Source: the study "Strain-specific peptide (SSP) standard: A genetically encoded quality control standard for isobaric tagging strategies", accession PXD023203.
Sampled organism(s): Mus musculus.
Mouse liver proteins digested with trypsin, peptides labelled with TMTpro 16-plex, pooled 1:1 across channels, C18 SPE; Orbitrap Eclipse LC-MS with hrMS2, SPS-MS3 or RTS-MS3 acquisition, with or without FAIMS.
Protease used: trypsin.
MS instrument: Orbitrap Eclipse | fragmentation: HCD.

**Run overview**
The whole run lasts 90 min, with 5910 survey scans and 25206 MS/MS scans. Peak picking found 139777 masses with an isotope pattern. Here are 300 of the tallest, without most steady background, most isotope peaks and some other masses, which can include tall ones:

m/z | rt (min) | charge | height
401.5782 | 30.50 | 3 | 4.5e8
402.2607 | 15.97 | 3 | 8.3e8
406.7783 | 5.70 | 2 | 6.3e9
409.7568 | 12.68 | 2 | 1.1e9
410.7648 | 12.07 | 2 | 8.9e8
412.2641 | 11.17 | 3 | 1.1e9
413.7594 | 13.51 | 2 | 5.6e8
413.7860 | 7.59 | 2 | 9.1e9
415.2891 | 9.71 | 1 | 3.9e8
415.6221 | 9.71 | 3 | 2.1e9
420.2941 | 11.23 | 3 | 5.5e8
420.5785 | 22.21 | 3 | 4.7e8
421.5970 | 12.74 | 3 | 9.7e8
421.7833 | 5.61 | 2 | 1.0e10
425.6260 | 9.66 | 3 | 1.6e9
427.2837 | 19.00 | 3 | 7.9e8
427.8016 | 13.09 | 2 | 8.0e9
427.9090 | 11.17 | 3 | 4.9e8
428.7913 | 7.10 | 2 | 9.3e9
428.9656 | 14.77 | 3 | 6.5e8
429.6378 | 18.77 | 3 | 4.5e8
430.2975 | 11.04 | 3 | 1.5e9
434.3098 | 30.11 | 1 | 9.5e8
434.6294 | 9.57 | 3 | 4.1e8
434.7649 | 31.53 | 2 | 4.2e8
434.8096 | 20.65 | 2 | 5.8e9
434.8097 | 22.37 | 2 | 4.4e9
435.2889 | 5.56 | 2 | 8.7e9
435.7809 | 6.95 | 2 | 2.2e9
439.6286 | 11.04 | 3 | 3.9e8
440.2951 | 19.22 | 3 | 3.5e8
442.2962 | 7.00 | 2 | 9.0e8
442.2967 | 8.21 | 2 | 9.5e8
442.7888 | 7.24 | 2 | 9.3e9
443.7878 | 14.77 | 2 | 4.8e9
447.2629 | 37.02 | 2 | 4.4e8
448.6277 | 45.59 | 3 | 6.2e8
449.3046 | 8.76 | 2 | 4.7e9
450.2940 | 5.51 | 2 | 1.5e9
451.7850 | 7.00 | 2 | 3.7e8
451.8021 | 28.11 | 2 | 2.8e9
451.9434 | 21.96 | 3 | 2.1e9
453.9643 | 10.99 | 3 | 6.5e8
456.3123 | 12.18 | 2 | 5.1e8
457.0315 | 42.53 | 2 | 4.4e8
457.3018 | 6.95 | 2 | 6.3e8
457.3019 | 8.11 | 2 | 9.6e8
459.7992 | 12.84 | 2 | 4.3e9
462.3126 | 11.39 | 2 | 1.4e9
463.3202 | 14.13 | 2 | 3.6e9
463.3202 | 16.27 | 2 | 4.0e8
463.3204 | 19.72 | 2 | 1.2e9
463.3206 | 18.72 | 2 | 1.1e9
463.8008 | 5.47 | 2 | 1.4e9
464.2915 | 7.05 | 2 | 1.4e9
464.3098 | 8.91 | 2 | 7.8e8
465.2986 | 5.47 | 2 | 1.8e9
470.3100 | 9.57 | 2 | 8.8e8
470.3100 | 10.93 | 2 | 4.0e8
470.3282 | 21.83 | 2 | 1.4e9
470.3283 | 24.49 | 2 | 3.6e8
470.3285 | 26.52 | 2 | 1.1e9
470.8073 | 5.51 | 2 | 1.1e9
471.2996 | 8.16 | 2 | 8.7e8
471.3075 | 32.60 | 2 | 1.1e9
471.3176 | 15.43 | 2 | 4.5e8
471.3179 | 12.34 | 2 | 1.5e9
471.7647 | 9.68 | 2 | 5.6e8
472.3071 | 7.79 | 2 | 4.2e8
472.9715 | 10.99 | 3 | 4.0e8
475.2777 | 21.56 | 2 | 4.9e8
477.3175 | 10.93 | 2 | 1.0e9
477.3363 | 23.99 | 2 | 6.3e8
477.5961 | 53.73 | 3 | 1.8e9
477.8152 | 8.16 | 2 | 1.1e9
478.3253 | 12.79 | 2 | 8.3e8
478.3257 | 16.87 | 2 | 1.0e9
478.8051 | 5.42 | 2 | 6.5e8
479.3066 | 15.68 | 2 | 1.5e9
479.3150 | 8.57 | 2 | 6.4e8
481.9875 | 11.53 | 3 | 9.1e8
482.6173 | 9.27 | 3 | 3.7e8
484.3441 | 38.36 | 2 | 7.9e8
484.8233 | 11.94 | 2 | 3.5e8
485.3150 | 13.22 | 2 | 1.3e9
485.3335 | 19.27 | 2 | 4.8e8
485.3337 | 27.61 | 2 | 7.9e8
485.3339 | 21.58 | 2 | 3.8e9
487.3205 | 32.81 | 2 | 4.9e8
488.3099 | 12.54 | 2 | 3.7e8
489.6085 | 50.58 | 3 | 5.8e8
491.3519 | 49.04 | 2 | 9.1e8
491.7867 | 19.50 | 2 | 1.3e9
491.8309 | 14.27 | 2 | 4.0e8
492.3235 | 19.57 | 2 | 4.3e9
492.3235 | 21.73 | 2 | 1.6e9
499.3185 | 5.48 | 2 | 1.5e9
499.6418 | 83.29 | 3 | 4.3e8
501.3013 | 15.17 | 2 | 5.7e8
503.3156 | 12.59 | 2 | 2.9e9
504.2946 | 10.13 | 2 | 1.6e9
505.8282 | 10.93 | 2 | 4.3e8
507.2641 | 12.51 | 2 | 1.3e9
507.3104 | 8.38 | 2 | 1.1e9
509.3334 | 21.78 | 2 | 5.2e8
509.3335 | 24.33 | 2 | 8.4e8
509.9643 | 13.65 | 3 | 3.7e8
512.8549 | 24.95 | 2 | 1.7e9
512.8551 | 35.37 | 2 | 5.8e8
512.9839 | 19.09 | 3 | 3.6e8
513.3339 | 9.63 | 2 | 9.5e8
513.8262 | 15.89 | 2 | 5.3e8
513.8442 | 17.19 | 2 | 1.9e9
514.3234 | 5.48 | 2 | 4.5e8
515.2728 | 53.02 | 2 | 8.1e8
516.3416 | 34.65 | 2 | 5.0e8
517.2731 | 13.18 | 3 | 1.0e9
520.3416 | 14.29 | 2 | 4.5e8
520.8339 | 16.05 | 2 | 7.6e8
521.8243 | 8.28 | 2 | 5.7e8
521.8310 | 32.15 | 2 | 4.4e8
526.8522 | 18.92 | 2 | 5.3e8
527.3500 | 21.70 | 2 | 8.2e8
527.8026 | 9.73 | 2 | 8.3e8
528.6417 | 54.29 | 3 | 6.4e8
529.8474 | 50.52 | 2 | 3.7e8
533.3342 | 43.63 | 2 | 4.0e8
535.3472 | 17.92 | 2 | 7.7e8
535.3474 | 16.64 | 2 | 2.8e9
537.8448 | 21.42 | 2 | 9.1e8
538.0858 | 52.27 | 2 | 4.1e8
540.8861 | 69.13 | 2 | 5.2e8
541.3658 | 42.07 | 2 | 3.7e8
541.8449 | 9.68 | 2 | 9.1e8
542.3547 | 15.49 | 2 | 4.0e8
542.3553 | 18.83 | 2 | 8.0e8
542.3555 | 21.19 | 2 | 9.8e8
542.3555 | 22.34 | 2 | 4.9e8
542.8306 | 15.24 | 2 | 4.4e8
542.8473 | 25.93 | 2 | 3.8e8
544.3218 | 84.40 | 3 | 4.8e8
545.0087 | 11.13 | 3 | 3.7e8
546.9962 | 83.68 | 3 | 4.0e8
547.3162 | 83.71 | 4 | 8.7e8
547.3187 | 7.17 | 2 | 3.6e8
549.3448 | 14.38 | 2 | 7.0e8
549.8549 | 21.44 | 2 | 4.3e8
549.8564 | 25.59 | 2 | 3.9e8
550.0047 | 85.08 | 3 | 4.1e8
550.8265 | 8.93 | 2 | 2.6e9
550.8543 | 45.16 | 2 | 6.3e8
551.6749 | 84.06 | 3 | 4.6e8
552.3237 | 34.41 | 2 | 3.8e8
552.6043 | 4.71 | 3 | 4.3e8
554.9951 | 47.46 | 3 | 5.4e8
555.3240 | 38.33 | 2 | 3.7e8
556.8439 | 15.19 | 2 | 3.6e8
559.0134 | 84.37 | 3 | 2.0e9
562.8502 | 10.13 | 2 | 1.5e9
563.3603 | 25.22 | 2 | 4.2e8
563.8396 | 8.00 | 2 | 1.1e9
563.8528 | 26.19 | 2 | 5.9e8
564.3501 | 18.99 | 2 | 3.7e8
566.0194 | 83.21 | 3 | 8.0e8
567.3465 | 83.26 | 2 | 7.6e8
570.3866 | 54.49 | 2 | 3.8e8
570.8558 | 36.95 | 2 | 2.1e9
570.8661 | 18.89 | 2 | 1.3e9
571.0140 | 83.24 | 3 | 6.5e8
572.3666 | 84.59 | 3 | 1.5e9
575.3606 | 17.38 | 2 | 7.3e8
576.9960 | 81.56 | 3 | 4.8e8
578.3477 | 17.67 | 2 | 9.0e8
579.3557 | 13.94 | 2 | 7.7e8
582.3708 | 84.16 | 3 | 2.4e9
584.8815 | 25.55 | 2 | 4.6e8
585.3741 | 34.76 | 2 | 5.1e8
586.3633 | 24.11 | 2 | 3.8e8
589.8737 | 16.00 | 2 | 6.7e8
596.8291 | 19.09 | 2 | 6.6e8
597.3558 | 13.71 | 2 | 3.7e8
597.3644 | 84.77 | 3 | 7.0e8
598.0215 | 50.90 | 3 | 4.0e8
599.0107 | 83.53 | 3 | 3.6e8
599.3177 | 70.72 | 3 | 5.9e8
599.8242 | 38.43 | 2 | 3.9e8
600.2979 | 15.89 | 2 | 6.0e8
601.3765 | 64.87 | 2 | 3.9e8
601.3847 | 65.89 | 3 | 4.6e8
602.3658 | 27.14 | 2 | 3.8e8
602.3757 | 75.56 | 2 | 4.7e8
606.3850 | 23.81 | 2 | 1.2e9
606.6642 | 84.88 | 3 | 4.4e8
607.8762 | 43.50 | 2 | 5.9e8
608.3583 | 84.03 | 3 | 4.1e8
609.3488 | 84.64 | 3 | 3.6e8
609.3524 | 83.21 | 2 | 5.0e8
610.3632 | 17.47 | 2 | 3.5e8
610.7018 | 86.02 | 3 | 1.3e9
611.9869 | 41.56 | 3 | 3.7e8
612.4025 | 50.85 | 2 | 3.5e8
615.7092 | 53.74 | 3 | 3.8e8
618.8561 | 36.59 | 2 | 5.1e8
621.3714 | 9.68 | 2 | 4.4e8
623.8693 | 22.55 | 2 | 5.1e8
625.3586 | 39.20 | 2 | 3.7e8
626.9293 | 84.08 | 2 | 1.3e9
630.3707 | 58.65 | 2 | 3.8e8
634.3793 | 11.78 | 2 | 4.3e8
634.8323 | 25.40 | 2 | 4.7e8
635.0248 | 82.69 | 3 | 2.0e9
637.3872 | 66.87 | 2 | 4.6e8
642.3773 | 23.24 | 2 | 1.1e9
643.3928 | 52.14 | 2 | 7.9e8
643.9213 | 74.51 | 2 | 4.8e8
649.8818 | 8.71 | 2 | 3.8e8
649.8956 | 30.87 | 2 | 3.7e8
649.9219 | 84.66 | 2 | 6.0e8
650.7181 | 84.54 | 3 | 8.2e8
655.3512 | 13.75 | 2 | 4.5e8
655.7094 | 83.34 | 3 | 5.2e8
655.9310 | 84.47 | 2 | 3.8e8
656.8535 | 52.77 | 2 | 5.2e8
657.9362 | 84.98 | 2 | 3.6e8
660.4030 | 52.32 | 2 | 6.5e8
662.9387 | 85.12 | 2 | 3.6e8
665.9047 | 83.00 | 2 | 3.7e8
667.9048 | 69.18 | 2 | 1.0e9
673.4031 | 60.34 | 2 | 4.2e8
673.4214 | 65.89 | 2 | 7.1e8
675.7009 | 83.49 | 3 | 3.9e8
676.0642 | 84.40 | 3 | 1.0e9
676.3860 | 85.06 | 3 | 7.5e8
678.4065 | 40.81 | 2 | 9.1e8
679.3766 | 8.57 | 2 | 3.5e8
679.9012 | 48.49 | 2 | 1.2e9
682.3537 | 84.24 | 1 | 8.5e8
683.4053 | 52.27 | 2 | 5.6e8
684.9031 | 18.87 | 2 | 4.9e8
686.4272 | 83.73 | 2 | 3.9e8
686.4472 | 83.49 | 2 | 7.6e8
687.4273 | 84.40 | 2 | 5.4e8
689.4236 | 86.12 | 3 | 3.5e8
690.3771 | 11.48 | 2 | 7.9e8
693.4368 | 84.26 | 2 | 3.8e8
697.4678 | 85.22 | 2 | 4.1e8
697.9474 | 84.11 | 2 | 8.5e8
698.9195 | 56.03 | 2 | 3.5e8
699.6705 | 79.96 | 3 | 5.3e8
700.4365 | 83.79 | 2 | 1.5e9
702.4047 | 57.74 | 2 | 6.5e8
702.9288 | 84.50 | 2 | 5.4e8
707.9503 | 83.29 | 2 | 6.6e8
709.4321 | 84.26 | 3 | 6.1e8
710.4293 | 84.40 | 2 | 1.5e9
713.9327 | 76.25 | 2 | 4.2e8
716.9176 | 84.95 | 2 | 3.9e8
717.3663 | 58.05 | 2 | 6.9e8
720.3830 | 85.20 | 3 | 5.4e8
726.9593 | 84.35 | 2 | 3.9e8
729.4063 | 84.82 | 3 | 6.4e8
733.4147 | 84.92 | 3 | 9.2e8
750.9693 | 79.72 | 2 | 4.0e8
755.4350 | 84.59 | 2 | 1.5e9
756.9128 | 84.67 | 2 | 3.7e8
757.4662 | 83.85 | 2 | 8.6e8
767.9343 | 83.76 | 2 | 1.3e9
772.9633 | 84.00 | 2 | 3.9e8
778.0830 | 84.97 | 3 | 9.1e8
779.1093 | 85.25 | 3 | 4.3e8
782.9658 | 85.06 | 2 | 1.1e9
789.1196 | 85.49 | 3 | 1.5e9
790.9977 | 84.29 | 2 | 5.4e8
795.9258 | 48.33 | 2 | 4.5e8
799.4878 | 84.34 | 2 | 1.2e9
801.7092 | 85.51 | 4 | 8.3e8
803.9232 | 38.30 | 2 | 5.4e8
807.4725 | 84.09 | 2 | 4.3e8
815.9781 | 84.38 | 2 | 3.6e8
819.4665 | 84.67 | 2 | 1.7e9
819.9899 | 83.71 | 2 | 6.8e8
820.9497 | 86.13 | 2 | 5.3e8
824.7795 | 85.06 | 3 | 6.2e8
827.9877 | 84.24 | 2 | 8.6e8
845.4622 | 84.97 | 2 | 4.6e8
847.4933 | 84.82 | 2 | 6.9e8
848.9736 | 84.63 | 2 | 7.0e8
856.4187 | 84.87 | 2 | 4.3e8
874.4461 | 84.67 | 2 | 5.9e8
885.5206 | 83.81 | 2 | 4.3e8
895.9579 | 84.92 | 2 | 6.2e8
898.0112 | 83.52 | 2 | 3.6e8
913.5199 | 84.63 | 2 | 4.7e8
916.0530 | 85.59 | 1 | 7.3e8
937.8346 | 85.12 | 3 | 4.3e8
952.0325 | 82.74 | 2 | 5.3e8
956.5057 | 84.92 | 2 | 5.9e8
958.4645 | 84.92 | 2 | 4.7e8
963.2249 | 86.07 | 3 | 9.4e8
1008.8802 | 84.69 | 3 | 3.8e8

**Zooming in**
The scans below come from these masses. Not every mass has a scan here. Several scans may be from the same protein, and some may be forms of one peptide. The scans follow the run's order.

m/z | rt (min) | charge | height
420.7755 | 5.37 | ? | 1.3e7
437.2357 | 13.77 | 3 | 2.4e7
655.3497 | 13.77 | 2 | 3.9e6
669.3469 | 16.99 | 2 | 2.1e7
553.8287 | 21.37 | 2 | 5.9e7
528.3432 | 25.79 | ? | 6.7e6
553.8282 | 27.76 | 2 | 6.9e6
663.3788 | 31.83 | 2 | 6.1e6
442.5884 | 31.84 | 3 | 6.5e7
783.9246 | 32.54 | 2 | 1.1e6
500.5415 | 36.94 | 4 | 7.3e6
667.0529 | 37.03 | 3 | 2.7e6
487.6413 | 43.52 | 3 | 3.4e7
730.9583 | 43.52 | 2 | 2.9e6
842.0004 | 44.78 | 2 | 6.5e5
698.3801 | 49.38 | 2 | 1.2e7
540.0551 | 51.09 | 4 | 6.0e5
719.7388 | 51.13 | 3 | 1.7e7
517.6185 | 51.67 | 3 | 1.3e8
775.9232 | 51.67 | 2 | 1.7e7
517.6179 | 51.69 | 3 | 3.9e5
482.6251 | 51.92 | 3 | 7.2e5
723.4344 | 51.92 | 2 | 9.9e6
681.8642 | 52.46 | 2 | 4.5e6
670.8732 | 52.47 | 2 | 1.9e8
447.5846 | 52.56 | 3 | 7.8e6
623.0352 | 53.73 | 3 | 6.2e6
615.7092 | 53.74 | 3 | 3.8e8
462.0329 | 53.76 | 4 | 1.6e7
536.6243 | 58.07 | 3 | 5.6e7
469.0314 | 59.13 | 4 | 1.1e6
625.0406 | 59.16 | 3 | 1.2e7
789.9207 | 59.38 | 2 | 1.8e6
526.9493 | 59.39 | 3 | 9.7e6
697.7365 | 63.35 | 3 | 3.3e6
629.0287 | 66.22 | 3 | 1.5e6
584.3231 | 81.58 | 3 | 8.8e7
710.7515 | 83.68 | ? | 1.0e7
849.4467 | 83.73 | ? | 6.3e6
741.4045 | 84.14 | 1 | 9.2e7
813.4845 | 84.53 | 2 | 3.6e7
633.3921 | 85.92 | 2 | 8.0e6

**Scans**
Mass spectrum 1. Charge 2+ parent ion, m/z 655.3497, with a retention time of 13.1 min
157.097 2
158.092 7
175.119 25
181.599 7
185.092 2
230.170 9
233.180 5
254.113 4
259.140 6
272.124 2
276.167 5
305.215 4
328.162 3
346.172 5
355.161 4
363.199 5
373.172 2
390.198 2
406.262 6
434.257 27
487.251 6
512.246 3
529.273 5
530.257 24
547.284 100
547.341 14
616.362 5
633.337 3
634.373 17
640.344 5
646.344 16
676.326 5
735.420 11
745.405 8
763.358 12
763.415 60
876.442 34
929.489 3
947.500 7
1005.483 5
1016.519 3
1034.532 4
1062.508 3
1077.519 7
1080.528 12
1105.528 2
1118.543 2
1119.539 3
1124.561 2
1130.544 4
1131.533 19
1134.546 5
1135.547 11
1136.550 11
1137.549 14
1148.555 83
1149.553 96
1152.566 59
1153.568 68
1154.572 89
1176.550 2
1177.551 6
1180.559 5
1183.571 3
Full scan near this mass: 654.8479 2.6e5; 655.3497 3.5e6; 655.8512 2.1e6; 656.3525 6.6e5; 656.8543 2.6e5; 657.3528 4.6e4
Best hit: [TMTpro]-ELSEPSSTR (prob. 99%)
Peaks accounted for:
  157.097 internal PS-28
  158.092 y1-17
  175.119 y1
  185.092 internal PS
  254.113 internal PSS-18
  259.140 y2-17
  272.124 internal PSS
  276.167 y2
  305.215 whole tag
  346.172 y3-17
  363.199 y3
  373.172 internal PSST
  406.262 a1
  434.257 b1
  529.273 y5-18
  530.257 y5-17
  547.284 y5
  547.341 b2
  616.362 b3-18
  634.373 b3
  646.344 precursor-18(2+)
  676.326 y6
  735.420 a4
  745.405 b4-18
  763.358 y7
  763.415 b4
  876.442 y8
  929.489 b6-18
  947.500 b6
  1016.519 b7-18
  1034.532 b7

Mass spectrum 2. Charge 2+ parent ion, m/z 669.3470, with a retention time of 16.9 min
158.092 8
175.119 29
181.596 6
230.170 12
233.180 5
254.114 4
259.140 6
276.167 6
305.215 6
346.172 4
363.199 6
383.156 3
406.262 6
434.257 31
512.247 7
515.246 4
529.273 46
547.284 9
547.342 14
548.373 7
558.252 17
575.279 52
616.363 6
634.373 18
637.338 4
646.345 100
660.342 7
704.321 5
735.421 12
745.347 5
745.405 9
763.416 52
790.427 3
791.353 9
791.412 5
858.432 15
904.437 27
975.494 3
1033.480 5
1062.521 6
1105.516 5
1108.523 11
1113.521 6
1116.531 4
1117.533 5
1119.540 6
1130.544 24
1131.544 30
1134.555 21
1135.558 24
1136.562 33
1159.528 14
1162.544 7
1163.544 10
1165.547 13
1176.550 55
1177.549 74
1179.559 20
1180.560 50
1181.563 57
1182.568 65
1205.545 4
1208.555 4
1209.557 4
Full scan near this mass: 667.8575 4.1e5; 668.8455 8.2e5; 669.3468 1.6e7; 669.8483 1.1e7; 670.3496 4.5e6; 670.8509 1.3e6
Compared with scan 1, the neutral mass is about 27.99 Da heavier. Recurring here: that scan's b1, b2, b3, b4, y1, y2 and y3. Moved by the same mass: that scan's b6 to 975.494, b7 to 1062.521, y5 to 575.279, y6 to 704.321, y7 to 791.353.
Best hit: [TMTpro]-ELSEPS[Formyl]STR (prob. 85%); or other (prob. 15%)
Peaks accounted for:
  158.092 y1-17
  175.119 y1
  259.140 y2-17
  276.167 y2
  305.215 whole tag
  346.172 y3-17
  363.199 y3
  406.262 a1
  434.257 b1
  547.342 b2
  558.252 y5-17
  575.279 y5
  616.363 b3-18
  634.373 b3
  660.342 precursor-18(2+)
  704.321 y6
  735.421 a4
  745.405 b4-18
  763.416 b4
  791.353 y7
  904.437 y8
  975.494 b6
  1062.521 b7

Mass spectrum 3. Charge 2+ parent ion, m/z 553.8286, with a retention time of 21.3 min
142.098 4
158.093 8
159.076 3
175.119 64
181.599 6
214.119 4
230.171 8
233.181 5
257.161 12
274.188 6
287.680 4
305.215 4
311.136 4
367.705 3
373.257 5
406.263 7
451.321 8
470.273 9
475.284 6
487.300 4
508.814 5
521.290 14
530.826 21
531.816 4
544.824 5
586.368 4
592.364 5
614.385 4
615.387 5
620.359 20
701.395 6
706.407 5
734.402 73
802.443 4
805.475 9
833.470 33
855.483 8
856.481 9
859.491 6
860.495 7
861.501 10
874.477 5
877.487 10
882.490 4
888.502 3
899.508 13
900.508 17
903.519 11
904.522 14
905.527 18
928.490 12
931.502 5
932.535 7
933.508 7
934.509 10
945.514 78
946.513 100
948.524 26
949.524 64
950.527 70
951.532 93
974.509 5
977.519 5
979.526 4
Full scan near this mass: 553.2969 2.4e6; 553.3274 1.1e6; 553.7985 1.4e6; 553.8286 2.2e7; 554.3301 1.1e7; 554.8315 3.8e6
Best hit: [TMTpro]-TS[Formyl]VNVVR (prob. 90%)
Peaks accounted for:
  158.093 y1-17
  175.119 y1
  257.161 y2-17
  274.188 y2
  305.215 whole tag
  373.257 y3
  406.263 b1
  470.273 y4-17
  487.300 y4
  521.290 b2
  544.824 precursor-18(2+)
  586.368 y5
  592.364 a3
  620.359 b3
  701.395 y6
  706.407 a4
  734.402 b4
  805.475 a5
  833.470 b5
  932.535 b6

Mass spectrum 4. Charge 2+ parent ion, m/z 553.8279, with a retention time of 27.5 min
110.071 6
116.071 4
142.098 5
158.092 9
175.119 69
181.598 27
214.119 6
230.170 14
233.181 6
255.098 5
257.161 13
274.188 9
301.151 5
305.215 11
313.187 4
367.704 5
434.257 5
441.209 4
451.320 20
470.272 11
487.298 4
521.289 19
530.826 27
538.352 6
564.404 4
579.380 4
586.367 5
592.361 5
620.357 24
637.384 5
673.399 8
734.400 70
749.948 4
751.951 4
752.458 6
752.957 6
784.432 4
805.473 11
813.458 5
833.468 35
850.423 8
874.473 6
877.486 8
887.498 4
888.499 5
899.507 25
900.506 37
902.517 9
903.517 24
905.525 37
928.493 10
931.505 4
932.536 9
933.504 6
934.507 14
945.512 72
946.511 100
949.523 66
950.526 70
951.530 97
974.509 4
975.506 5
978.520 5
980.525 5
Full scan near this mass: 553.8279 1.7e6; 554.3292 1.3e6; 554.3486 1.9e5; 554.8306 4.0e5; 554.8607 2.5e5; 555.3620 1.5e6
The same precursor as scan 3, but 6 min later. A modification may sit on another residue here, which would move the fragments between the two sites. Shared peaks include that scan's b3, b4, b5, b6, y1, y2, y4 and y5.
Best hit: [TMTpro]-T[Formyl]SVNVVR (prob. 90%)
Peaks accounted for:
  158.092 y1-17
  175.119 y1
  257.161 y2-17
  274.188 y2
  301.151 internal SVN
  305.215 whole tag
  313.187 internal VNV
  434.257 b1
  470.272 y4-17
  487.298 y4
  521.289 b2
  586.367 y5
  592.361 a3
  620.357 b3
  673.399 y6
  734.400 b4
  805.473 a5
  833.468 b5
  932.536 b6

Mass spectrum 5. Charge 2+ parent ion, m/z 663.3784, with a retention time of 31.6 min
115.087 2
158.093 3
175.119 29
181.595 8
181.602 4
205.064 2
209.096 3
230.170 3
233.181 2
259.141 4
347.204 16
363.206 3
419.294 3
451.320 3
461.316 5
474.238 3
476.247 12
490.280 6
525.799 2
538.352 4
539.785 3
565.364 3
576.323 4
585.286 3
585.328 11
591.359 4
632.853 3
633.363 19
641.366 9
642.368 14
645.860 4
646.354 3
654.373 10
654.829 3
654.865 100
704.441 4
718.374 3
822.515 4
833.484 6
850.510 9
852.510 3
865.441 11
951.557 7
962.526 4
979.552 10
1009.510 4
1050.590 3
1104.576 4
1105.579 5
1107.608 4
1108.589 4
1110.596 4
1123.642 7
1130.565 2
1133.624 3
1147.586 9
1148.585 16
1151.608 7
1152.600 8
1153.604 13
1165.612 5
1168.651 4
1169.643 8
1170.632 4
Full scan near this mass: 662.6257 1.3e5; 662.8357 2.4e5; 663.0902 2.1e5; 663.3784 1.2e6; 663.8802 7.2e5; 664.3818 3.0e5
Best hit: [TMTpro]-RFLEEATR (prob. 99%)
Peaks accounted for:
  158.093 y1-17
  175.119 y1
  259.141 y2-17
  347.204 y3
  461.316 b1
  476.247 y4
  490.280 b5(2+)
  525.799 b6(2+)
  576.323 b7(2+)
  591.359 b2-17
  654.373 precursor-18(2+)
  654.865 precursor-17(2+)
  704.441 b3-17
  718.374 y6
  822.515 a4
  833.484 b4-17
  850.510 b4
  865.441 y7
  951.557 a5
  962.526 b5-17
  979.552 b5
  1050.590 b6
  1133.624 b7-18

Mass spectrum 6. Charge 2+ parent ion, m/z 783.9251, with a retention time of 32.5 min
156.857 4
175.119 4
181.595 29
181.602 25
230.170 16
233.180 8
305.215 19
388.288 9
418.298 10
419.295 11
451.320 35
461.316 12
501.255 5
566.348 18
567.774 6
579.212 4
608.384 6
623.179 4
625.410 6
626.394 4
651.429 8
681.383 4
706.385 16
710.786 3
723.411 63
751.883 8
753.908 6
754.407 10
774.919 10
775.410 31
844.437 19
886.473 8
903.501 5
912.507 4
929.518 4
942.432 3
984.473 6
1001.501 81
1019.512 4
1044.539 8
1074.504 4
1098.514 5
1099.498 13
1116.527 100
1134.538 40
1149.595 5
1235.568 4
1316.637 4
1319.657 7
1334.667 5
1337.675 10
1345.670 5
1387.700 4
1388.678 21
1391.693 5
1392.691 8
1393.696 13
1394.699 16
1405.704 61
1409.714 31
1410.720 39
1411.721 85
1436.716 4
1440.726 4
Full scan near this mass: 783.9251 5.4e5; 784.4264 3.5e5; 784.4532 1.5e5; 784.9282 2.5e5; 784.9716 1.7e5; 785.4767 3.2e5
Best hit: [TMTpro]-RFDYDDK[TMTpro] (prob. 99%)
Peaks accounted for:
  305.215 whole tag
  451.320 y1
  461.316 b1
  501.255 b5(2+)
  566.348 y2
  608.384 b2
  706.385 b3-17
  723.411 b3
  774.919 precursor-18(2+)
  775.410 precursor-17(2+)
  844.437 y4
  886.473 b4
  942.432 y5-17
  984.473 b5-17
  1001.501 b5
  1098.514 b6-18
  1099.498 b6-17
  1116.527 b6

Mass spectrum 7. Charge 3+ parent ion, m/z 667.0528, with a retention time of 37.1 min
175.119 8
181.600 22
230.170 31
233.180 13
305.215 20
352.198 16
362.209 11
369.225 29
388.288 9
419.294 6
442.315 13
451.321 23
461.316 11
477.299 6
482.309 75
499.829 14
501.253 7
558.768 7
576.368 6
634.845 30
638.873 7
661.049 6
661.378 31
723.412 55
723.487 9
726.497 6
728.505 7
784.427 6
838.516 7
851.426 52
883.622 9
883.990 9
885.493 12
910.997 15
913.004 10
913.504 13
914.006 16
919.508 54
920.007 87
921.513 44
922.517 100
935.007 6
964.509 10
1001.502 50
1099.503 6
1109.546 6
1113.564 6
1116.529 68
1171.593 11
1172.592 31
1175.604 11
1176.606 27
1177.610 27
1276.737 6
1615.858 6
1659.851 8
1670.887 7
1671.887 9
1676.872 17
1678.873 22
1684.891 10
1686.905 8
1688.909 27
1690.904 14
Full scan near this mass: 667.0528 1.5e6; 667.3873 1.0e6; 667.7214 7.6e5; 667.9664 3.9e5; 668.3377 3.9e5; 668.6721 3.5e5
Against scan 6, the neutral mass is about 432.30 Da heavier. Shared peaks include scan 6's b1, b3, b5, b5(2+), b6 and y1. Shifted by that mass: that scan's y4 to 1276.737 (y5 here).
Best hit: [TMTpro]-RFDYDDK[TMTpro]K[TMTpro] (prob. 98%)
Peaks accounted for:
  305.215 whole tag
  362.209 b3(2+)
  442.315 y2(2+)
  451.321 y1
  461.316 b1
  499.829 y3(2+)
  501.253 b5(2+)
  558.768 b6(2+)
  638.873 y5(2+)
  661.049 precursor-18(3+)
  661.378 precursor-17(3+)
  723.412 b3
  883.622 y2
  1001.502 b5
  1099.503 b6-17
  1116.529 b6
  1276.737 y5

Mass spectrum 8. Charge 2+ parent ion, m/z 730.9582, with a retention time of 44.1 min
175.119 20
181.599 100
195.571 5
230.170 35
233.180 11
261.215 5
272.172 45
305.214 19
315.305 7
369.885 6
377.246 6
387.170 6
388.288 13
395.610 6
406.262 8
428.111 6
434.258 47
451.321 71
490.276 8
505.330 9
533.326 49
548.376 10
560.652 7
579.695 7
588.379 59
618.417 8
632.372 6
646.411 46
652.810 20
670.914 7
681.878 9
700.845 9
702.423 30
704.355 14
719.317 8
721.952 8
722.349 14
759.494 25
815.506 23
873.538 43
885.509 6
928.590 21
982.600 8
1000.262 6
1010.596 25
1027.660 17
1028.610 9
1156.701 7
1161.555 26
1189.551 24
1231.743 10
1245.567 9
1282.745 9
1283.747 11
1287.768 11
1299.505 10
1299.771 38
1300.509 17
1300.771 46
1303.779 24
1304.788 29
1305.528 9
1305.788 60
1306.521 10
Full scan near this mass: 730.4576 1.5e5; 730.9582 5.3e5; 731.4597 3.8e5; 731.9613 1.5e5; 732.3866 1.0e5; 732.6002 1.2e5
Best hit: [TMTpro]-EVLLNHK[TMTpro] (prob. 99%)
Peaks accounted for:
  305.214 whole tag
  406.262 a1
  434.258 b1
  451.321 y1
  505.330 a2
  533.326 b2
  588.379 y2
  618.417 a3
  646.411 b3
  702.423 y3
  721.952 precursor-18(2+)
  759.494 b4
  815.506 y4
  873.538 b5
  928.590 y5
  982.600 a6
  1010.596 b6
  1027.660 y6

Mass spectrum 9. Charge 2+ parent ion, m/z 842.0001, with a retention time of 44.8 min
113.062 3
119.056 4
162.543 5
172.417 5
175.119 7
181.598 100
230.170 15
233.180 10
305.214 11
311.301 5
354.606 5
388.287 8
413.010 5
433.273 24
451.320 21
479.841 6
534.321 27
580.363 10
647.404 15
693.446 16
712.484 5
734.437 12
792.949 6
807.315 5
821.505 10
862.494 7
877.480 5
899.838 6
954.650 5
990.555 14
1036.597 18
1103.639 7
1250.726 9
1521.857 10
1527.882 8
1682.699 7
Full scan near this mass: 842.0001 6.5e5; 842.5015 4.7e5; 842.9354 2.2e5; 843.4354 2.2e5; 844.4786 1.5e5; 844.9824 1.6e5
Best hit: [TMTpro]-QTISQGAIEK[TMTpro] (prob. 99%)
Peaks accounted for:
  305.214 whole tag
  433.273 b1
  451.320 y1
  534.321 b2
  580.363 y2
  647.404 b3
  693.446 y3
  734.437 b4
  821.505 y5
  862.494 b5
  990.555 b7
  1036.597 y7
  1103.639 b8
  1250.726 y9

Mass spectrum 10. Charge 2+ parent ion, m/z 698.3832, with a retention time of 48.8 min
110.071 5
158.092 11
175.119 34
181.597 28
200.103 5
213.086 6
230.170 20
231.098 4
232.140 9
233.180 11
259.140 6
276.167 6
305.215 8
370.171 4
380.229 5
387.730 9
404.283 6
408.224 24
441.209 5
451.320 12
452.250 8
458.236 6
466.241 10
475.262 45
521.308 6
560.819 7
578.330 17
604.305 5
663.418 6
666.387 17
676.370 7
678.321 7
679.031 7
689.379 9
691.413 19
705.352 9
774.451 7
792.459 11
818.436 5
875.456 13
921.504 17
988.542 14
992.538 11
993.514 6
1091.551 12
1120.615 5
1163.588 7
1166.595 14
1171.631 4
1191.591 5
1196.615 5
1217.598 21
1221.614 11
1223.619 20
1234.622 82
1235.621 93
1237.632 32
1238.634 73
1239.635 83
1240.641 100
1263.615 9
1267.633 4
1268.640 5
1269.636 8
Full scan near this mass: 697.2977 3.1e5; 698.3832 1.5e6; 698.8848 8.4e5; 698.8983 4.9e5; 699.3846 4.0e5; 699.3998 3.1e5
Best hit: [TMTpro]-CLGLTEAQTR (prob. 99%)
Peaks accounted for:
  158.092 y1-17
  175.119 y1
  259.140 y2-17
  276.167 y2
  305.215 whole tag
  380.229 a1
  408.224 b1
  458.236 y4-17
  475.262 y4
  521.308 b2
  578.330 b3
  604.305 y5
  663.418 a4
  689.379 precursor-18(2+)
  691.413 b4
  705.352 y6
  774.451 b5-18
  792.459 b5
  818.436 y7
  875.456 y8
  921.504 b6
  988.542 y9
  992.538 b7

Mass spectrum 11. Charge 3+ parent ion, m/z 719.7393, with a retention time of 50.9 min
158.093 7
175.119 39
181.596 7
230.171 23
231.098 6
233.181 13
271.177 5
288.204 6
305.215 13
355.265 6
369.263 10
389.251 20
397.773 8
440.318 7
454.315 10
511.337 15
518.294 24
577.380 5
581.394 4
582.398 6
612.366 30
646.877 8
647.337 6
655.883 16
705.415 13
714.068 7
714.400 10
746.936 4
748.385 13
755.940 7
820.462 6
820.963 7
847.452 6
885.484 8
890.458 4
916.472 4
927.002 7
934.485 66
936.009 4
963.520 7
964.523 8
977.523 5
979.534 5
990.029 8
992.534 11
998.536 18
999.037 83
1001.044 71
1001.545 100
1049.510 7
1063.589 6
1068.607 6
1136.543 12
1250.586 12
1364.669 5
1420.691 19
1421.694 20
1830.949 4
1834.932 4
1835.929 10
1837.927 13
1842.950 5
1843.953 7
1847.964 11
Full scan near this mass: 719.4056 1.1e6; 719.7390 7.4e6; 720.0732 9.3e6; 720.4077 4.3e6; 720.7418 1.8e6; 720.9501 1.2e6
Best hit: [TMTpro]-K[TMTpro]GLNSDSVTEETLR (prob. 99%)
Peaks accounted for:
  158.093 y1-17
  175.119 y1
  231.098 internal TE
  271.177 y2-17
  288.204 y2
  305.215 whole tag
  369.263 b1(2+)
  389.251 y3
  397.773 b2(2+)
  454.315 b3(2+)
  511.337 b4(2+)
  518.294 y4
  612.366 b6(2+)
  646.877 b7-18(2+)
  647.337 y5
  655.883 b7(2+)
  705.415 b8(2+)
  714.068 precursor-17(3+)
  714.400 precursor-17(3+) isotope
  746.936 b9-18(2+)
  748.385 y6
  755.940 b9(2+)
  820.462 b10(2+)
  820.963 b10(2+) isotope
  847.452 y7
  916.472 y8-18
  927.002 b12-17(2+)
  934.485 y8
  1049.510 y9
  1136.543 y10
  1250.586 y11
  1420.691 y13
  1421.694 y13 isotope

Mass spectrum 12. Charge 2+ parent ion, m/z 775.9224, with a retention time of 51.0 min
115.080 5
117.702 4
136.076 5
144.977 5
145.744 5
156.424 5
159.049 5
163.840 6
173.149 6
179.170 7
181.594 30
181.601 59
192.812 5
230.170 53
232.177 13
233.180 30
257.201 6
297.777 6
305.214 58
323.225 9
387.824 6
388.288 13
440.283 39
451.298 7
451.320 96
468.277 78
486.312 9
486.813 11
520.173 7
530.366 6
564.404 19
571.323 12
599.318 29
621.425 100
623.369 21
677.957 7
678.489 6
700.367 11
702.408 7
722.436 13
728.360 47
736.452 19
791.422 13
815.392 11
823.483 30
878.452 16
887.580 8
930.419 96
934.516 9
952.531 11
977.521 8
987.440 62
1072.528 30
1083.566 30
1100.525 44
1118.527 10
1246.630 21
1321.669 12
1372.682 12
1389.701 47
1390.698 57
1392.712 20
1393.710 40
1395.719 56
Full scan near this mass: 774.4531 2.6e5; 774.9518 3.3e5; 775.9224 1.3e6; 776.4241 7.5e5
Best hit: [TMTpro]-YMESDGIK[TMTpro] (prob. 99%)
Peaks accounted for:
  136.076 Y immonium
  305.214 whole tag
  440.283 a1
  451.320 y1
  468.277 b1
  564.404 y2
  571.323 a2
  599.318 b2
  621.425 y3
  700.367 a3
  728.360 b3
  736.452 y4
  815.392 b4
  823.483 y5
  930.419 b5
  934.516 y6-18
  952.531 y6
  987.440 b6
  1072.528 a7
  1083.566 y7
  1100.525 b7

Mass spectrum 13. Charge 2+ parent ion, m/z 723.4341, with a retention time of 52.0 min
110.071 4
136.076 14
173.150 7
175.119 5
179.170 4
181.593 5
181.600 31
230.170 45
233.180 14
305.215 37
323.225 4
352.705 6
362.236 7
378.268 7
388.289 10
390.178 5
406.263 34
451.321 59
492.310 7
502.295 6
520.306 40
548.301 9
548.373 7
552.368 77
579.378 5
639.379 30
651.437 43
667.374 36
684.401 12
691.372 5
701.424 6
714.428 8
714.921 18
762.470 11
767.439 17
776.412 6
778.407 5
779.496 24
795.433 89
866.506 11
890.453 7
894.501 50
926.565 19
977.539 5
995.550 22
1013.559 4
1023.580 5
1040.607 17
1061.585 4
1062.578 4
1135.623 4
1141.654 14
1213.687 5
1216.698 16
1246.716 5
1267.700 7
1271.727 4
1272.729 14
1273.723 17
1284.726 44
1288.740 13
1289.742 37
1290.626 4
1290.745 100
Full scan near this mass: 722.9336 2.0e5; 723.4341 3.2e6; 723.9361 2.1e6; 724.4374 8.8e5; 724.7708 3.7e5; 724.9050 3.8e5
Best hit: [TMTpro]-TNFQVTK[TMTpro] (prob. 99%)
Peaks accounted for:
  305.215 whole tag
  378.268 a1
  390.178 internal NFQ
  406.263 b1
  451.321 y1
  492.310 a2
  502.295 b2-18
  520.306 b2
  552.368 y2
  639.379 a3
  651.437 y3
  667.374 b3
  714.428 precursor-18(2+)
  714.921 precursor-17(2+)
  762.470 y4-17
  767.439 a4
  778.407 b4-17
  779.496 y4
  795.433 b4
  866.506 a5
  894.501 b5
  926.565 y5
  977.539 b6-18
  995.550 b6
  1023.580 y6-17
  1040.607 y6

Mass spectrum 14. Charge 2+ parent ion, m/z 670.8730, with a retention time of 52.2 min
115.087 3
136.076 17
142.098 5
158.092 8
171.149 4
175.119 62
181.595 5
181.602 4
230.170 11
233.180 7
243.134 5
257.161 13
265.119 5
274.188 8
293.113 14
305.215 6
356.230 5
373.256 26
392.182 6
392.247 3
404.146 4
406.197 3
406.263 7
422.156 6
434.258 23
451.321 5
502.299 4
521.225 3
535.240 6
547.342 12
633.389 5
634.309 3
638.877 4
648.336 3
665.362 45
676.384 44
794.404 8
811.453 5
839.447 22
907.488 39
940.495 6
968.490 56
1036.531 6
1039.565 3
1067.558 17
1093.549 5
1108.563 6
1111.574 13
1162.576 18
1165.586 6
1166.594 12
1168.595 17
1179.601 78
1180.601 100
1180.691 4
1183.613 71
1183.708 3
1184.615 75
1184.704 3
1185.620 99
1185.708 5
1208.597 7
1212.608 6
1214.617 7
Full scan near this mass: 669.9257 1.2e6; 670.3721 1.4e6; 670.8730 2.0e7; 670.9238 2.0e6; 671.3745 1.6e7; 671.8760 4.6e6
Best hit: [TMTpro]-EIEYEVVR (prob. 99%)
Peaks accounted for:
  136.076 Y immonium
  158.092 y1-17
  175.119 y1
  243.134 internal IE
  257.161 y2-17
  265.119 internal EY-28
  274.188 y2
  293.113 internal EY
  305.215 whole tag
  356.230 y3-17
  373.256 y3
  392.182 internal YEV
  404.146 internal EYE-18
  406.197 internal IEY
  406.263 a1
  422.156 internal EYE
  434.258 b1
  502.299 y4
  521.225 internal EYEV
  535.240 internal IEYE
  547.342 b2
  648.336 y5-17
  665.362 y5
  676.384 b3
  794.404 y6
  811.453 a4
  839.447 b4
  907.488 y7
  940.495 a5
  968.490 b5
  1039.565 a6
  1067.558 b6

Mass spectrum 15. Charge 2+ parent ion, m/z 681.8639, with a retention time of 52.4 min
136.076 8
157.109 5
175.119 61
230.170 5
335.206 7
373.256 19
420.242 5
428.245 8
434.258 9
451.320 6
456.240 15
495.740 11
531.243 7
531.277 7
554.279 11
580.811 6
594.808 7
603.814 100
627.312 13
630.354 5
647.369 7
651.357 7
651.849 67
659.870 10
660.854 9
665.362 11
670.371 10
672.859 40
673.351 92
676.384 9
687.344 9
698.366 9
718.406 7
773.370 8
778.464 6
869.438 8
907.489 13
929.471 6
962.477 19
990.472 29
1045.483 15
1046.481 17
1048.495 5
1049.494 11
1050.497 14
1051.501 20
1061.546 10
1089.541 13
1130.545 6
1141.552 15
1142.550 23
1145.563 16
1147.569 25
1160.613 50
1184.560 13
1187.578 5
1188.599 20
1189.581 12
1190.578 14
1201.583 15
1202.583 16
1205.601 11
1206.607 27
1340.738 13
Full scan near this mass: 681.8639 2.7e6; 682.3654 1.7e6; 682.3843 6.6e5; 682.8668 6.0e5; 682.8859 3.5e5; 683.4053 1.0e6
Against scan 14, this peptide measures about 21.98 Da heavier. Shared peaks include scan 14's b1, y1, y3 and y5. Moved by the same mass: scan 14's b3 to 698.366, b5 to 990.472, b6 to 1089.541, y7 to 929.471.
Best hit: [TMTpro]-EIEYEVVR + a sodium ion in place of a proton (+21.982 Da) (site open) (prob. 90%)
Peaks accounted for:
  136.076 Y immonium
  157.109 y1-18
  175.119 y1
  373.256 y3
  434.258 b1
  665.362 y5
  670.371 a3
  672.859 precursor-18(2+)
  673.351 precursor-17(2+)
  698.366 b3
  929.471 y7
  962.477 a5
  990.472 b5
  1061.546 a6
  1089.541 b6
  1160.613 a7
  1188.599 b7

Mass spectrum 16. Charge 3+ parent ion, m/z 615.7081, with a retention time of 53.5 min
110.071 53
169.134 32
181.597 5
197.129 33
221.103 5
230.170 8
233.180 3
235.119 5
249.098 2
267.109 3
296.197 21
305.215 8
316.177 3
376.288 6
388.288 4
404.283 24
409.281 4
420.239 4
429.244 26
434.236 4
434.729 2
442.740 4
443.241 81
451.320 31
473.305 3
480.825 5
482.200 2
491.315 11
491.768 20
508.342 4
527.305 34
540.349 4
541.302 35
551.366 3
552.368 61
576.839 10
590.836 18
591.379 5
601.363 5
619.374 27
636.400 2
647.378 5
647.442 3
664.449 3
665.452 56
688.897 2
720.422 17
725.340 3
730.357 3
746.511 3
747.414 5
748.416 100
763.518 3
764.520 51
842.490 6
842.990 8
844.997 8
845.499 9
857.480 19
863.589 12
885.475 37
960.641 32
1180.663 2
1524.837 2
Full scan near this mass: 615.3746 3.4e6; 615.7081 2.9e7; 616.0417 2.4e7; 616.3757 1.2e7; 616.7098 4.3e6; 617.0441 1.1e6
Best hit: [TMTpro]-VSQEHPVVLTK[TMTpro] (prob. 99%)
Peaks accounted for:
  110.071 H immonium
  169.134 internal PV-28
  197.129 internal PV
  235.119 internal HP
  249.098 internal EH-18
  267.109 internal EH
  296.197 internal PVV
  305.215 whole tag
  376.288 a1
  404.283 b1
  409.281 internal PVVL
  434.236 b5-18(2+)
  434.729 b5-17(2+)
  443.241 b5(2+)
  451.320 y1
  473.305 b2-18
  480.825 y6(2+)
  482.200 internal SQEH
  491.315 b2
  491.768 b6(2+)
  540.349 y7-18(2+)
  541.302 b7(2+)
  552.368 y2
  590.836 b8(2+)
  591.379 a3
  601.363 b3-18
  619.374 b3
  647.378 b9(2+)
  647.442 y3-18
  665.452 y3
  688.897 b10-18(2+)
  720.422 a4
  746.511 y4-18
  748.416 b4
  764.520 y4
  857.480 a5
  863.589 y5
  885.475 b5
  960.641 y6
  1180.663 b8

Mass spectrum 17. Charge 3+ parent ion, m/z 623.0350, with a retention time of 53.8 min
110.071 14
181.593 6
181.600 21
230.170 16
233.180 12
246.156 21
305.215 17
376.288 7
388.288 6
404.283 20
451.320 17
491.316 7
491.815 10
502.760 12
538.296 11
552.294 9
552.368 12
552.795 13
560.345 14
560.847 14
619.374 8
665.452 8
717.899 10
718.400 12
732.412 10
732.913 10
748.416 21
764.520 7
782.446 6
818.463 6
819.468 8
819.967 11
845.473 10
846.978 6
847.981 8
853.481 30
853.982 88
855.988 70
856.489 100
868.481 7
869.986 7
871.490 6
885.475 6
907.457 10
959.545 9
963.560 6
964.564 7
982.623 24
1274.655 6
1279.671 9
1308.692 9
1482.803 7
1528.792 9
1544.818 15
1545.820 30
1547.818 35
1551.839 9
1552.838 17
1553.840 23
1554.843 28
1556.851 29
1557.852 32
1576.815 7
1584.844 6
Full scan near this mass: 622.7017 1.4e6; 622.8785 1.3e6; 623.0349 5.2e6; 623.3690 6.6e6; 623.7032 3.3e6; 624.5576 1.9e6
Best hit: no confident match

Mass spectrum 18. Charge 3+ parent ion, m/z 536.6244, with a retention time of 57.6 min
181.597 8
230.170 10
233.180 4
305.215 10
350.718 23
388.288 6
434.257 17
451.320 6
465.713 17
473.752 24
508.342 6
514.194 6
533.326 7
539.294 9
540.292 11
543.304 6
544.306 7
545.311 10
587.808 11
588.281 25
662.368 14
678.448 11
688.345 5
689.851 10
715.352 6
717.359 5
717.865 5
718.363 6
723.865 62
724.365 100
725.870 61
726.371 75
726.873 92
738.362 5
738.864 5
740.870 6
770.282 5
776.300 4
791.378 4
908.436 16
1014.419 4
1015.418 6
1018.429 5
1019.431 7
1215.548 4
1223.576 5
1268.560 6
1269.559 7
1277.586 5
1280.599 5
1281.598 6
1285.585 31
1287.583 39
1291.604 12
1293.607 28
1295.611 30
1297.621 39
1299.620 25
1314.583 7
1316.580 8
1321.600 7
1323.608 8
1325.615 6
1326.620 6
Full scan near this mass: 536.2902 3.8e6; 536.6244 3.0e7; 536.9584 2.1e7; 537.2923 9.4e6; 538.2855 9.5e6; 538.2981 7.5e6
Best hit: [TMTpro]-EVEMDAVGK[TMTpro], carrying a sodium ion in place of a proton (+21.982 Da) at an undetermined site (prob. 40%); or other (prob. 60%)
Peaks accounted for:
  305.215 whole tag
  434.257 b1
  451.320 y1
  473.752 y6(2+)
  508.342 y2
  533.326 b2
  587.808 y8(2+)
  662.368 b3
  678.448 y4

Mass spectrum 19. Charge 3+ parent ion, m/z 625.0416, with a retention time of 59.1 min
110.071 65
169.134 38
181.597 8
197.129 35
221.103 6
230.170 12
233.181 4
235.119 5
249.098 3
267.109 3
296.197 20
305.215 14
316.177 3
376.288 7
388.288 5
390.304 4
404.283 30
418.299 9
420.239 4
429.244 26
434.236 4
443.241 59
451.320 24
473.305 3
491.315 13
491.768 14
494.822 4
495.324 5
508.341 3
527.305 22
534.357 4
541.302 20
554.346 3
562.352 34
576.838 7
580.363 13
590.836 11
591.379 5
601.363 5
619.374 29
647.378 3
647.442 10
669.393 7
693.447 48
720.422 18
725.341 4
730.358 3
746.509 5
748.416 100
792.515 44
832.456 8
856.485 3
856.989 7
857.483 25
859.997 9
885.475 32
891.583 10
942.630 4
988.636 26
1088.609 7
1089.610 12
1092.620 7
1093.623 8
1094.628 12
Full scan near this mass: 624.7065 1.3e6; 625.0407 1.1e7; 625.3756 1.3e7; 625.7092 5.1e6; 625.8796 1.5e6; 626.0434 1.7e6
Relative to scan 16, this peptide measures about 28.00 Da heavier. Shared peaks include scan 16's b4, b5, b5(2+), b6(2+), b7(2+), b8(2+), b9(2+) and y1. Shifted by that mass: scan 16's y2 to 580.363, y3 to 693.447, y4 to 792.515, y5 to 891.583, y6 to 988.636.
Best hit: [TMTpro]-VSQEHPVVLT[Formyl]K[TMTpro] (prob. 90%)
Peaks accounted for:
  110.071 H immonium
  169.134 internal PV-28
  197.129 internal PV
  235.119 internal HP
  249.098 internal EH-18
  267.109 internal EH
  296.197 internal PVV
  305.215 whole tag
  376.288 a1
  404.283 b1
  434.236 b5-18(2+)
  443.241 b5(2+)
  451.320 y1
  473.305 b2-18
  491.315 b2
  491.768 b6(2+)
  494.822 y6(2+)
  541.302 b7(2+)
  554.346 y7-18(2+)
  562.352 y2-18
  580.363 y2
  590.836 b8(2+)
  591.379 a3
  601.363 b3-18
  619.374 b3
  647.378 b9(2+)
  693.447 y3
  720.422 a4
  748.416 b4
  792.515 y4
  857.483 a5
  885.475 b5
  891.583 y5
  988.636 y6

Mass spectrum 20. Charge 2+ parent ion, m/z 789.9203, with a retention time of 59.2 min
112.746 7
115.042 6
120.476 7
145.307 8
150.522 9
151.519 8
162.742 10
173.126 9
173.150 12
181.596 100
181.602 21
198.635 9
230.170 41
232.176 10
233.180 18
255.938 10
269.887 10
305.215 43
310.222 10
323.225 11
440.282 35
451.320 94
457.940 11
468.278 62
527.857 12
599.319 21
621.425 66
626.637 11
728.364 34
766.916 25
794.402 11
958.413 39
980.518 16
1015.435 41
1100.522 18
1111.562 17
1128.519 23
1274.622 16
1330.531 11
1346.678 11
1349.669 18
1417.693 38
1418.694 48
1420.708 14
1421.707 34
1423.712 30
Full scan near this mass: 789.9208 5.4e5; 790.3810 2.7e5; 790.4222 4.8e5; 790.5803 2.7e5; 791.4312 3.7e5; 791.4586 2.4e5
Compared with scan 12, the neutral mass is about 28.00 Da heavier. Shared peaks include that scan's b1, b2, b3, y1 and y3. Shifted by that mass: scan 12's b5 to 958.413, b6 to 1015.435, b7 to 1128.519, y6 to 980.518, y7 to 1111.562.
Best hit: [TMTpro]-YMES[Formyl]DGIK[TMTpro] (prob. 90%)
Peaks accounted for:
  305.215 whole tag
  440.282 a1
  451.320 y1
  468.278 b1
  599.319 b2
  621.425 y3
  728.364 b3
  958.413 b5
  980.518 y6
  1015.435 b6
  1100.522 a7
  1111.562 y7
  1128.519 b7

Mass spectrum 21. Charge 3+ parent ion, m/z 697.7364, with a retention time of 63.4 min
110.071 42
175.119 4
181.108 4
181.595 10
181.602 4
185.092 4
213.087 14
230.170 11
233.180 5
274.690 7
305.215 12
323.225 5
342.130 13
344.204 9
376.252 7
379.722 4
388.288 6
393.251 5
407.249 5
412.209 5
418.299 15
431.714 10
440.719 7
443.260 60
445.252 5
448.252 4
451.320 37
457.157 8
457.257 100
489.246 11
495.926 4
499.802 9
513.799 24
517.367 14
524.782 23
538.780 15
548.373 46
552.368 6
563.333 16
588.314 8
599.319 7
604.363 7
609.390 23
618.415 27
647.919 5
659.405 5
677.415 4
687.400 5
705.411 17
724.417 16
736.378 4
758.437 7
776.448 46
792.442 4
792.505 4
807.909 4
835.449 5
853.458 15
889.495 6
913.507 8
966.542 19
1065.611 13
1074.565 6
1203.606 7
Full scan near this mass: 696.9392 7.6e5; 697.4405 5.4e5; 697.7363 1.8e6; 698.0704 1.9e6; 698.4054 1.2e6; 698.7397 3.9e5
Best hit: [TMTpro]-AK[Succinyl]TAHIVLEDGTK[TMTpro] (prob. 90%)
Peaks accounted for:
  110.071 H immonium
  305.215 whole tag
  344.204 b3-18(2+)
  376.252 b1
  379.722 b4-18(2+)
  448.252 b5-18(2+)
  451.320 y1
  457.257 b5(2+)
  513.799 b6(2+)
  552.368 y2
  563.333 b7(2+)
  604.363 b2
  609.390 y3
  677.415 a3
  687.400 b3-18
  705.411 b3
  724.417 y4
  758.437 b4-18
  776.448 b4
  835.449 y5-18
  853.458 y5
  913.507 b5
  966.542 y6
  1065.611 y7

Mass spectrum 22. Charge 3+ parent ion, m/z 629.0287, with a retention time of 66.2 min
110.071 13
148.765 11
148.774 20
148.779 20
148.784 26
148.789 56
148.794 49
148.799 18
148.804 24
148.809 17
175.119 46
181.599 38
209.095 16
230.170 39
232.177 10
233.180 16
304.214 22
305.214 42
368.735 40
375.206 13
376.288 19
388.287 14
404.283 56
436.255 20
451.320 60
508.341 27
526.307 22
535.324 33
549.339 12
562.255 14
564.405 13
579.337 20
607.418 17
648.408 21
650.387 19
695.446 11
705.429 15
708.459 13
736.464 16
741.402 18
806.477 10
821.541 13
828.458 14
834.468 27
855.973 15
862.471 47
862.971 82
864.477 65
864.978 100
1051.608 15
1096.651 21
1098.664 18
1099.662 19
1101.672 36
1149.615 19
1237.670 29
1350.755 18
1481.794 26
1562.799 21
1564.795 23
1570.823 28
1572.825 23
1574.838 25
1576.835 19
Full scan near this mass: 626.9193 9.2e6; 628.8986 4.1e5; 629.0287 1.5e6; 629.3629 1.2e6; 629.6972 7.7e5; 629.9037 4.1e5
Best hit: [TMTpro]-VMIGESIDEK[TMTpro]R (prob. 99%)
Peaks accounted for:
  175.119 y1
  304.214 y2(2+)
  305.214 whole tag
  368.735 y3(2+)
  376.288 a1
  404.283 b1
  526.307 y6(2+)
  535.324 b2
  607.418 y2
  648.408 b3
  705.429 b4
  736.464 y3
  741.402 y10(2+)
  806.477 a5
  834.468 b5
  1051.608 y6
  1149.615 b8
  1237.670 y8
  1350.755 y9
  1481.794 y10

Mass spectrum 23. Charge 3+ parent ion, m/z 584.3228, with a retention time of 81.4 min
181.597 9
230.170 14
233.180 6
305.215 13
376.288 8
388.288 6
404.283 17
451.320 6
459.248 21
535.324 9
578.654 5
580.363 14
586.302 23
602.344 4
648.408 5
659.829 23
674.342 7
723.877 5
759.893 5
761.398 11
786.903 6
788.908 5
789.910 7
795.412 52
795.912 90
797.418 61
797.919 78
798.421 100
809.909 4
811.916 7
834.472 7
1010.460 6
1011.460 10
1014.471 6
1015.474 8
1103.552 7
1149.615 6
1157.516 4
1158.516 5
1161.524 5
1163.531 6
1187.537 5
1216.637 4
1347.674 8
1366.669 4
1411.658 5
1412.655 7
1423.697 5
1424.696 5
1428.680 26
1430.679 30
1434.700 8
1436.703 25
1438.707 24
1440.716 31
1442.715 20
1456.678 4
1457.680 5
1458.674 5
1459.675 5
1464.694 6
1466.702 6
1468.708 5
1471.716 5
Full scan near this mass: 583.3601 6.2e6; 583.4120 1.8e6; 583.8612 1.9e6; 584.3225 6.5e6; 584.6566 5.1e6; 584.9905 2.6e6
Best hit: [TMTpro]-VMIGESIDEK[TMTpro], carrying a sodium ion in place of a proton (+21.982 Da) at an undetermined site (prob. 40%); or other (prob. 60%)
Peaks accounted for:
  305.215 whole tag
  376.288 a1
  404.283 b1
  451.320 y1
  459.248 y5(2+)
  535.324 b2
  602.344 y2
  648.408 b3
  674.342 y9(2+)
  834.472 b5
  1103.552 y7
  1149.615 b8
  1216.637 y8
  1347.674 y9

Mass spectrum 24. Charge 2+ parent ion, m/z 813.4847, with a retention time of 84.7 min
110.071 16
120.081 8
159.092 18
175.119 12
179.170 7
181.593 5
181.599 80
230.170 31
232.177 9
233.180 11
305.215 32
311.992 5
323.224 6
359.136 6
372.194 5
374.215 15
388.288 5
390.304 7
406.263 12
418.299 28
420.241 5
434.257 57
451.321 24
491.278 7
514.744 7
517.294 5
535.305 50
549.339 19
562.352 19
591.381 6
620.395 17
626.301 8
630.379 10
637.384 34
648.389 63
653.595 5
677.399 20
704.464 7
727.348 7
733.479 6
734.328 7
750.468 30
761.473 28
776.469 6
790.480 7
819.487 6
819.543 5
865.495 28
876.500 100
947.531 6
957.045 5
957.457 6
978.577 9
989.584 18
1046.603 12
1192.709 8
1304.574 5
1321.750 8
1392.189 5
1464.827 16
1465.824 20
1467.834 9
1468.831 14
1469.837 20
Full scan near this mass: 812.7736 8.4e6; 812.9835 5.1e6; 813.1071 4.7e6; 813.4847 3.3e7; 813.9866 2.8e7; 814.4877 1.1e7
Best hit: [TMTpro]-ETLIDLGT[Formyl]K[TMTpro] (prob. 90%)
Peaks accounted for:
  305.215 whole tag
  406.263 a1
  434.257 b1
  451.321 y1
  517.294 b2-18
  535.305 b2
  562.352 y2-18
  620.395 a3
  630.379 b3-18
  637.384 y3
  648.389 b3
  733.479 a4
  750.468 y4
  761.473 b4
  865.495 y5
  876.500 b5
  978.577 y6
  989.584 b6
  1046.603 b7
  1192.709 y8

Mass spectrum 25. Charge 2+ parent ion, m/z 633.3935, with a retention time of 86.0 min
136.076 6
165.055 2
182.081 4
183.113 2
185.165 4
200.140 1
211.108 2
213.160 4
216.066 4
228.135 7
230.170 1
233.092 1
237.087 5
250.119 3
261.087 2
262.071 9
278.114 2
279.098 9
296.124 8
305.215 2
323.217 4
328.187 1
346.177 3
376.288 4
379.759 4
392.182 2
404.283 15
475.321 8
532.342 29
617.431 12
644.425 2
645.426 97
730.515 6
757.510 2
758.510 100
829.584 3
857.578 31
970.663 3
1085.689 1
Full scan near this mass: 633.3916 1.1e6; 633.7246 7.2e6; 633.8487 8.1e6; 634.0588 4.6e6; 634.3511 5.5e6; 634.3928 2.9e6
Best hit: [TMTpro]-VAGLLVLNY (prob. 99%)
Peaks accounted for:
  136.076 Y immonium
  182.081 y1
  185.165 internal LV-28
  200.140 internal LN-28
  213.160 internal LV
  228.135 internal LN
  278.114 y2-18
  279.098 y2-17
  296.124 y2
  305.215 whole tag
  376.288 a1
  392.182 y3-17
  404.283 b1
  475.321 b2
  532.342 b3
  617.431 a4
  645.426 b4
  730.515 a5
  758.510 b5
  829.584 a6
  857.578 b6
  970.663 b7

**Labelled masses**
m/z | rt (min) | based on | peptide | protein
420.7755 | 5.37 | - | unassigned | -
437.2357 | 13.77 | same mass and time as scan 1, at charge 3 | [TMTpro]-ELSEPSSTR | Cps1
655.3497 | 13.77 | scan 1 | [TMTpro]-ELSEPSSTR | Cps1
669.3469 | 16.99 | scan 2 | [TMTpro]-ELSEPS[Formyl]STR | Cps1
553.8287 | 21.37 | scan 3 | [TMTpro]-TS[Formyl]VNVVR | Cps1
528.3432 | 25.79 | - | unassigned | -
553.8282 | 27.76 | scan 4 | [TMTpro]-T[Formyl]SVNVVR | Cps1
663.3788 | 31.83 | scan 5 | [TMTpro]-RFLEEATR | Cps1
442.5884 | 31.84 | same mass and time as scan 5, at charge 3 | [TMTpro]-RFLEEATR | Cps1
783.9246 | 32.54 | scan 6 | [TMTpro]-RFDYDDK[TMTpro] | Cyp2e1
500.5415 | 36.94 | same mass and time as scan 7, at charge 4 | [TMTpro]-RFDYDDK[TMTpro]K[TMTpro] | Cyp2e1
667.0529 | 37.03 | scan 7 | [TMTpro]-RFDYDDK[TMTpro]K[TMTpro] | Cyp2e1
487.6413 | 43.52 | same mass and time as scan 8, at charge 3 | [TMTpro]-EVLLNHK[TMTpro] | Cyp2e1
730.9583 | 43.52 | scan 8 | [TMTpro]-EVLLNHK[TMTpro] | Cyp2e1
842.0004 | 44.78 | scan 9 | [TMTpro]-QTISQGAIEK[TMTpro] | Cps1
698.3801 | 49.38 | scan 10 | [TMTpro]-CLGLTEAQTR | Cps1
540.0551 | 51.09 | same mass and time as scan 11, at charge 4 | [TMTpro]-K[TMTpro]GLNSDSVTEETLR | Cps1
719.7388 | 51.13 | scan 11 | [TMTpro]-K[TMTpro]GLNSDSVTEETLR | Cps1
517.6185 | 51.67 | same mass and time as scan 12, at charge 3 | [TMTpro]-YMESDGIK[TMTpro] | Cps1
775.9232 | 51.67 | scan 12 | [TMTpro]-YMESDGIK[TMTpro] | Cps1
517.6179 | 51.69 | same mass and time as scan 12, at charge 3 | [TMTpro]-YMESDGIK[TMTpro] | Cps1
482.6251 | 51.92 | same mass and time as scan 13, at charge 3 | [TMTpro]-TNFQVTK[TMTpro] | Cps1
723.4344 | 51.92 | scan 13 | [TMTpro]-TNFQVTK[TMTpro] | Cps1
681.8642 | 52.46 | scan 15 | [TMTpro]-EIEYEVVR with a sodium ion in place of a proton (+21.982 Da) (unlocalised) | Cps1 (or a close relative)
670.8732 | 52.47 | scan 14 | [TMTpro]-EIEYEVVR | Cps1 (or a close relative)
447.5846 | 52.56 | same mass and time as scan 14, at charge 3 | [TMTpro]-EIEYEVVR | Cps1 (or a close relative)
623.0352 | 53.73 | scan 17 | unassigned | -
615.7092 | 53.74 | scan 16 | [TMTpro]-VSQEHPVVLTK[TMTpro] | Cps1
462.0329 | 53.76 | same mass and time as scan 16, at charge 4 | [TMTpro]-VSQEHPVVLTK[TMTpro] | Cps1
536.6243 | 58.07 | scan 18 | [TMTpro]-EVEMDAVGK[TMTpro] + a sodium ion in place of a proton (+21.982 Da) (site open) (only a guess) | Cps1, if the peptide is right
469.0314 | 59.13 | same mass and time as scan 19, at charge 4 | [TMTpro]-VSQEHPVVLT[Formyl]K[TMTpro] | Cps1
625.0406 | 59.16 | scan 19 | [TMTpro]-VSQEHPVVLT[Formyl]K[TMTpro] | Cps1
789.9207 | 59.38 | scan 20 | [TMTpro]-YMES[Formyl]DGIK[TMTpro] | Cps1
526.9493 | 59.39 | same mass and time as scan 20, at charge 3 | [TMTpro]-YMES[Formyl]DGIK[TMTpro] | Cps1
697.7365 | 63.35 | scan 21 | [TMTpro]-AK[Succinyl]TAHIVLEDGTK[TMTpro] | Cps1
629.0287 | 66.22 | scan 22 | [TMTpro]-VMIGESIDEK[TMTpro]R | Cps1
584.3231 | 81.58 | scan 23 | [TMTpro]-VMIGESIDEK[TMTpro] and a sodium ion in place of a proton (+21.982 Da), position not fixed by the fragments (only a guess) | Cps1, if the peptide is right
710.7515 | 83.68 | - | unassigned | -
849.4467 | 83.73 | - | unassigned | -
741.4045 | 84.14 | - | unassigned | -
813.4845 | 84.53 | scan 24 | [TMTpro]-ETLIDLGT[Formyl]K[TMTpro] | Cps1
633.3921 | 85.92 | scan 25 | [TMTpro]-VAGLLVLNY | Cps1

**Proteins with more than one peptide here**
- Scans 1, 2, 3, 4, 5, 9, 10, 11, 12, 13, 14, 15, 16, 19, 20, 21, 22, 24 and 25: 14 peptides of Carbamoyl-phosphate synthase [ammonia], mitochondrial (Cps1, Q8C196). These scans cover residues 43-55, 120-136, 604-612, 631-638, 683-689, 842-850, 892-905, 920-929, 1150-1168, 1213-1222, 1282-1292 and 1465-1471 of its 1500 residues. 1 of the peptides could also come from a close relative. Scans 18 and 23 may belong here too.
- Scans 6, 7 and 8: 3 peptides of Cytochrome P450 2E1 (Cyp2e1, Q05421). These scans cover residues 88-94 and 188-195 of its 493 residues.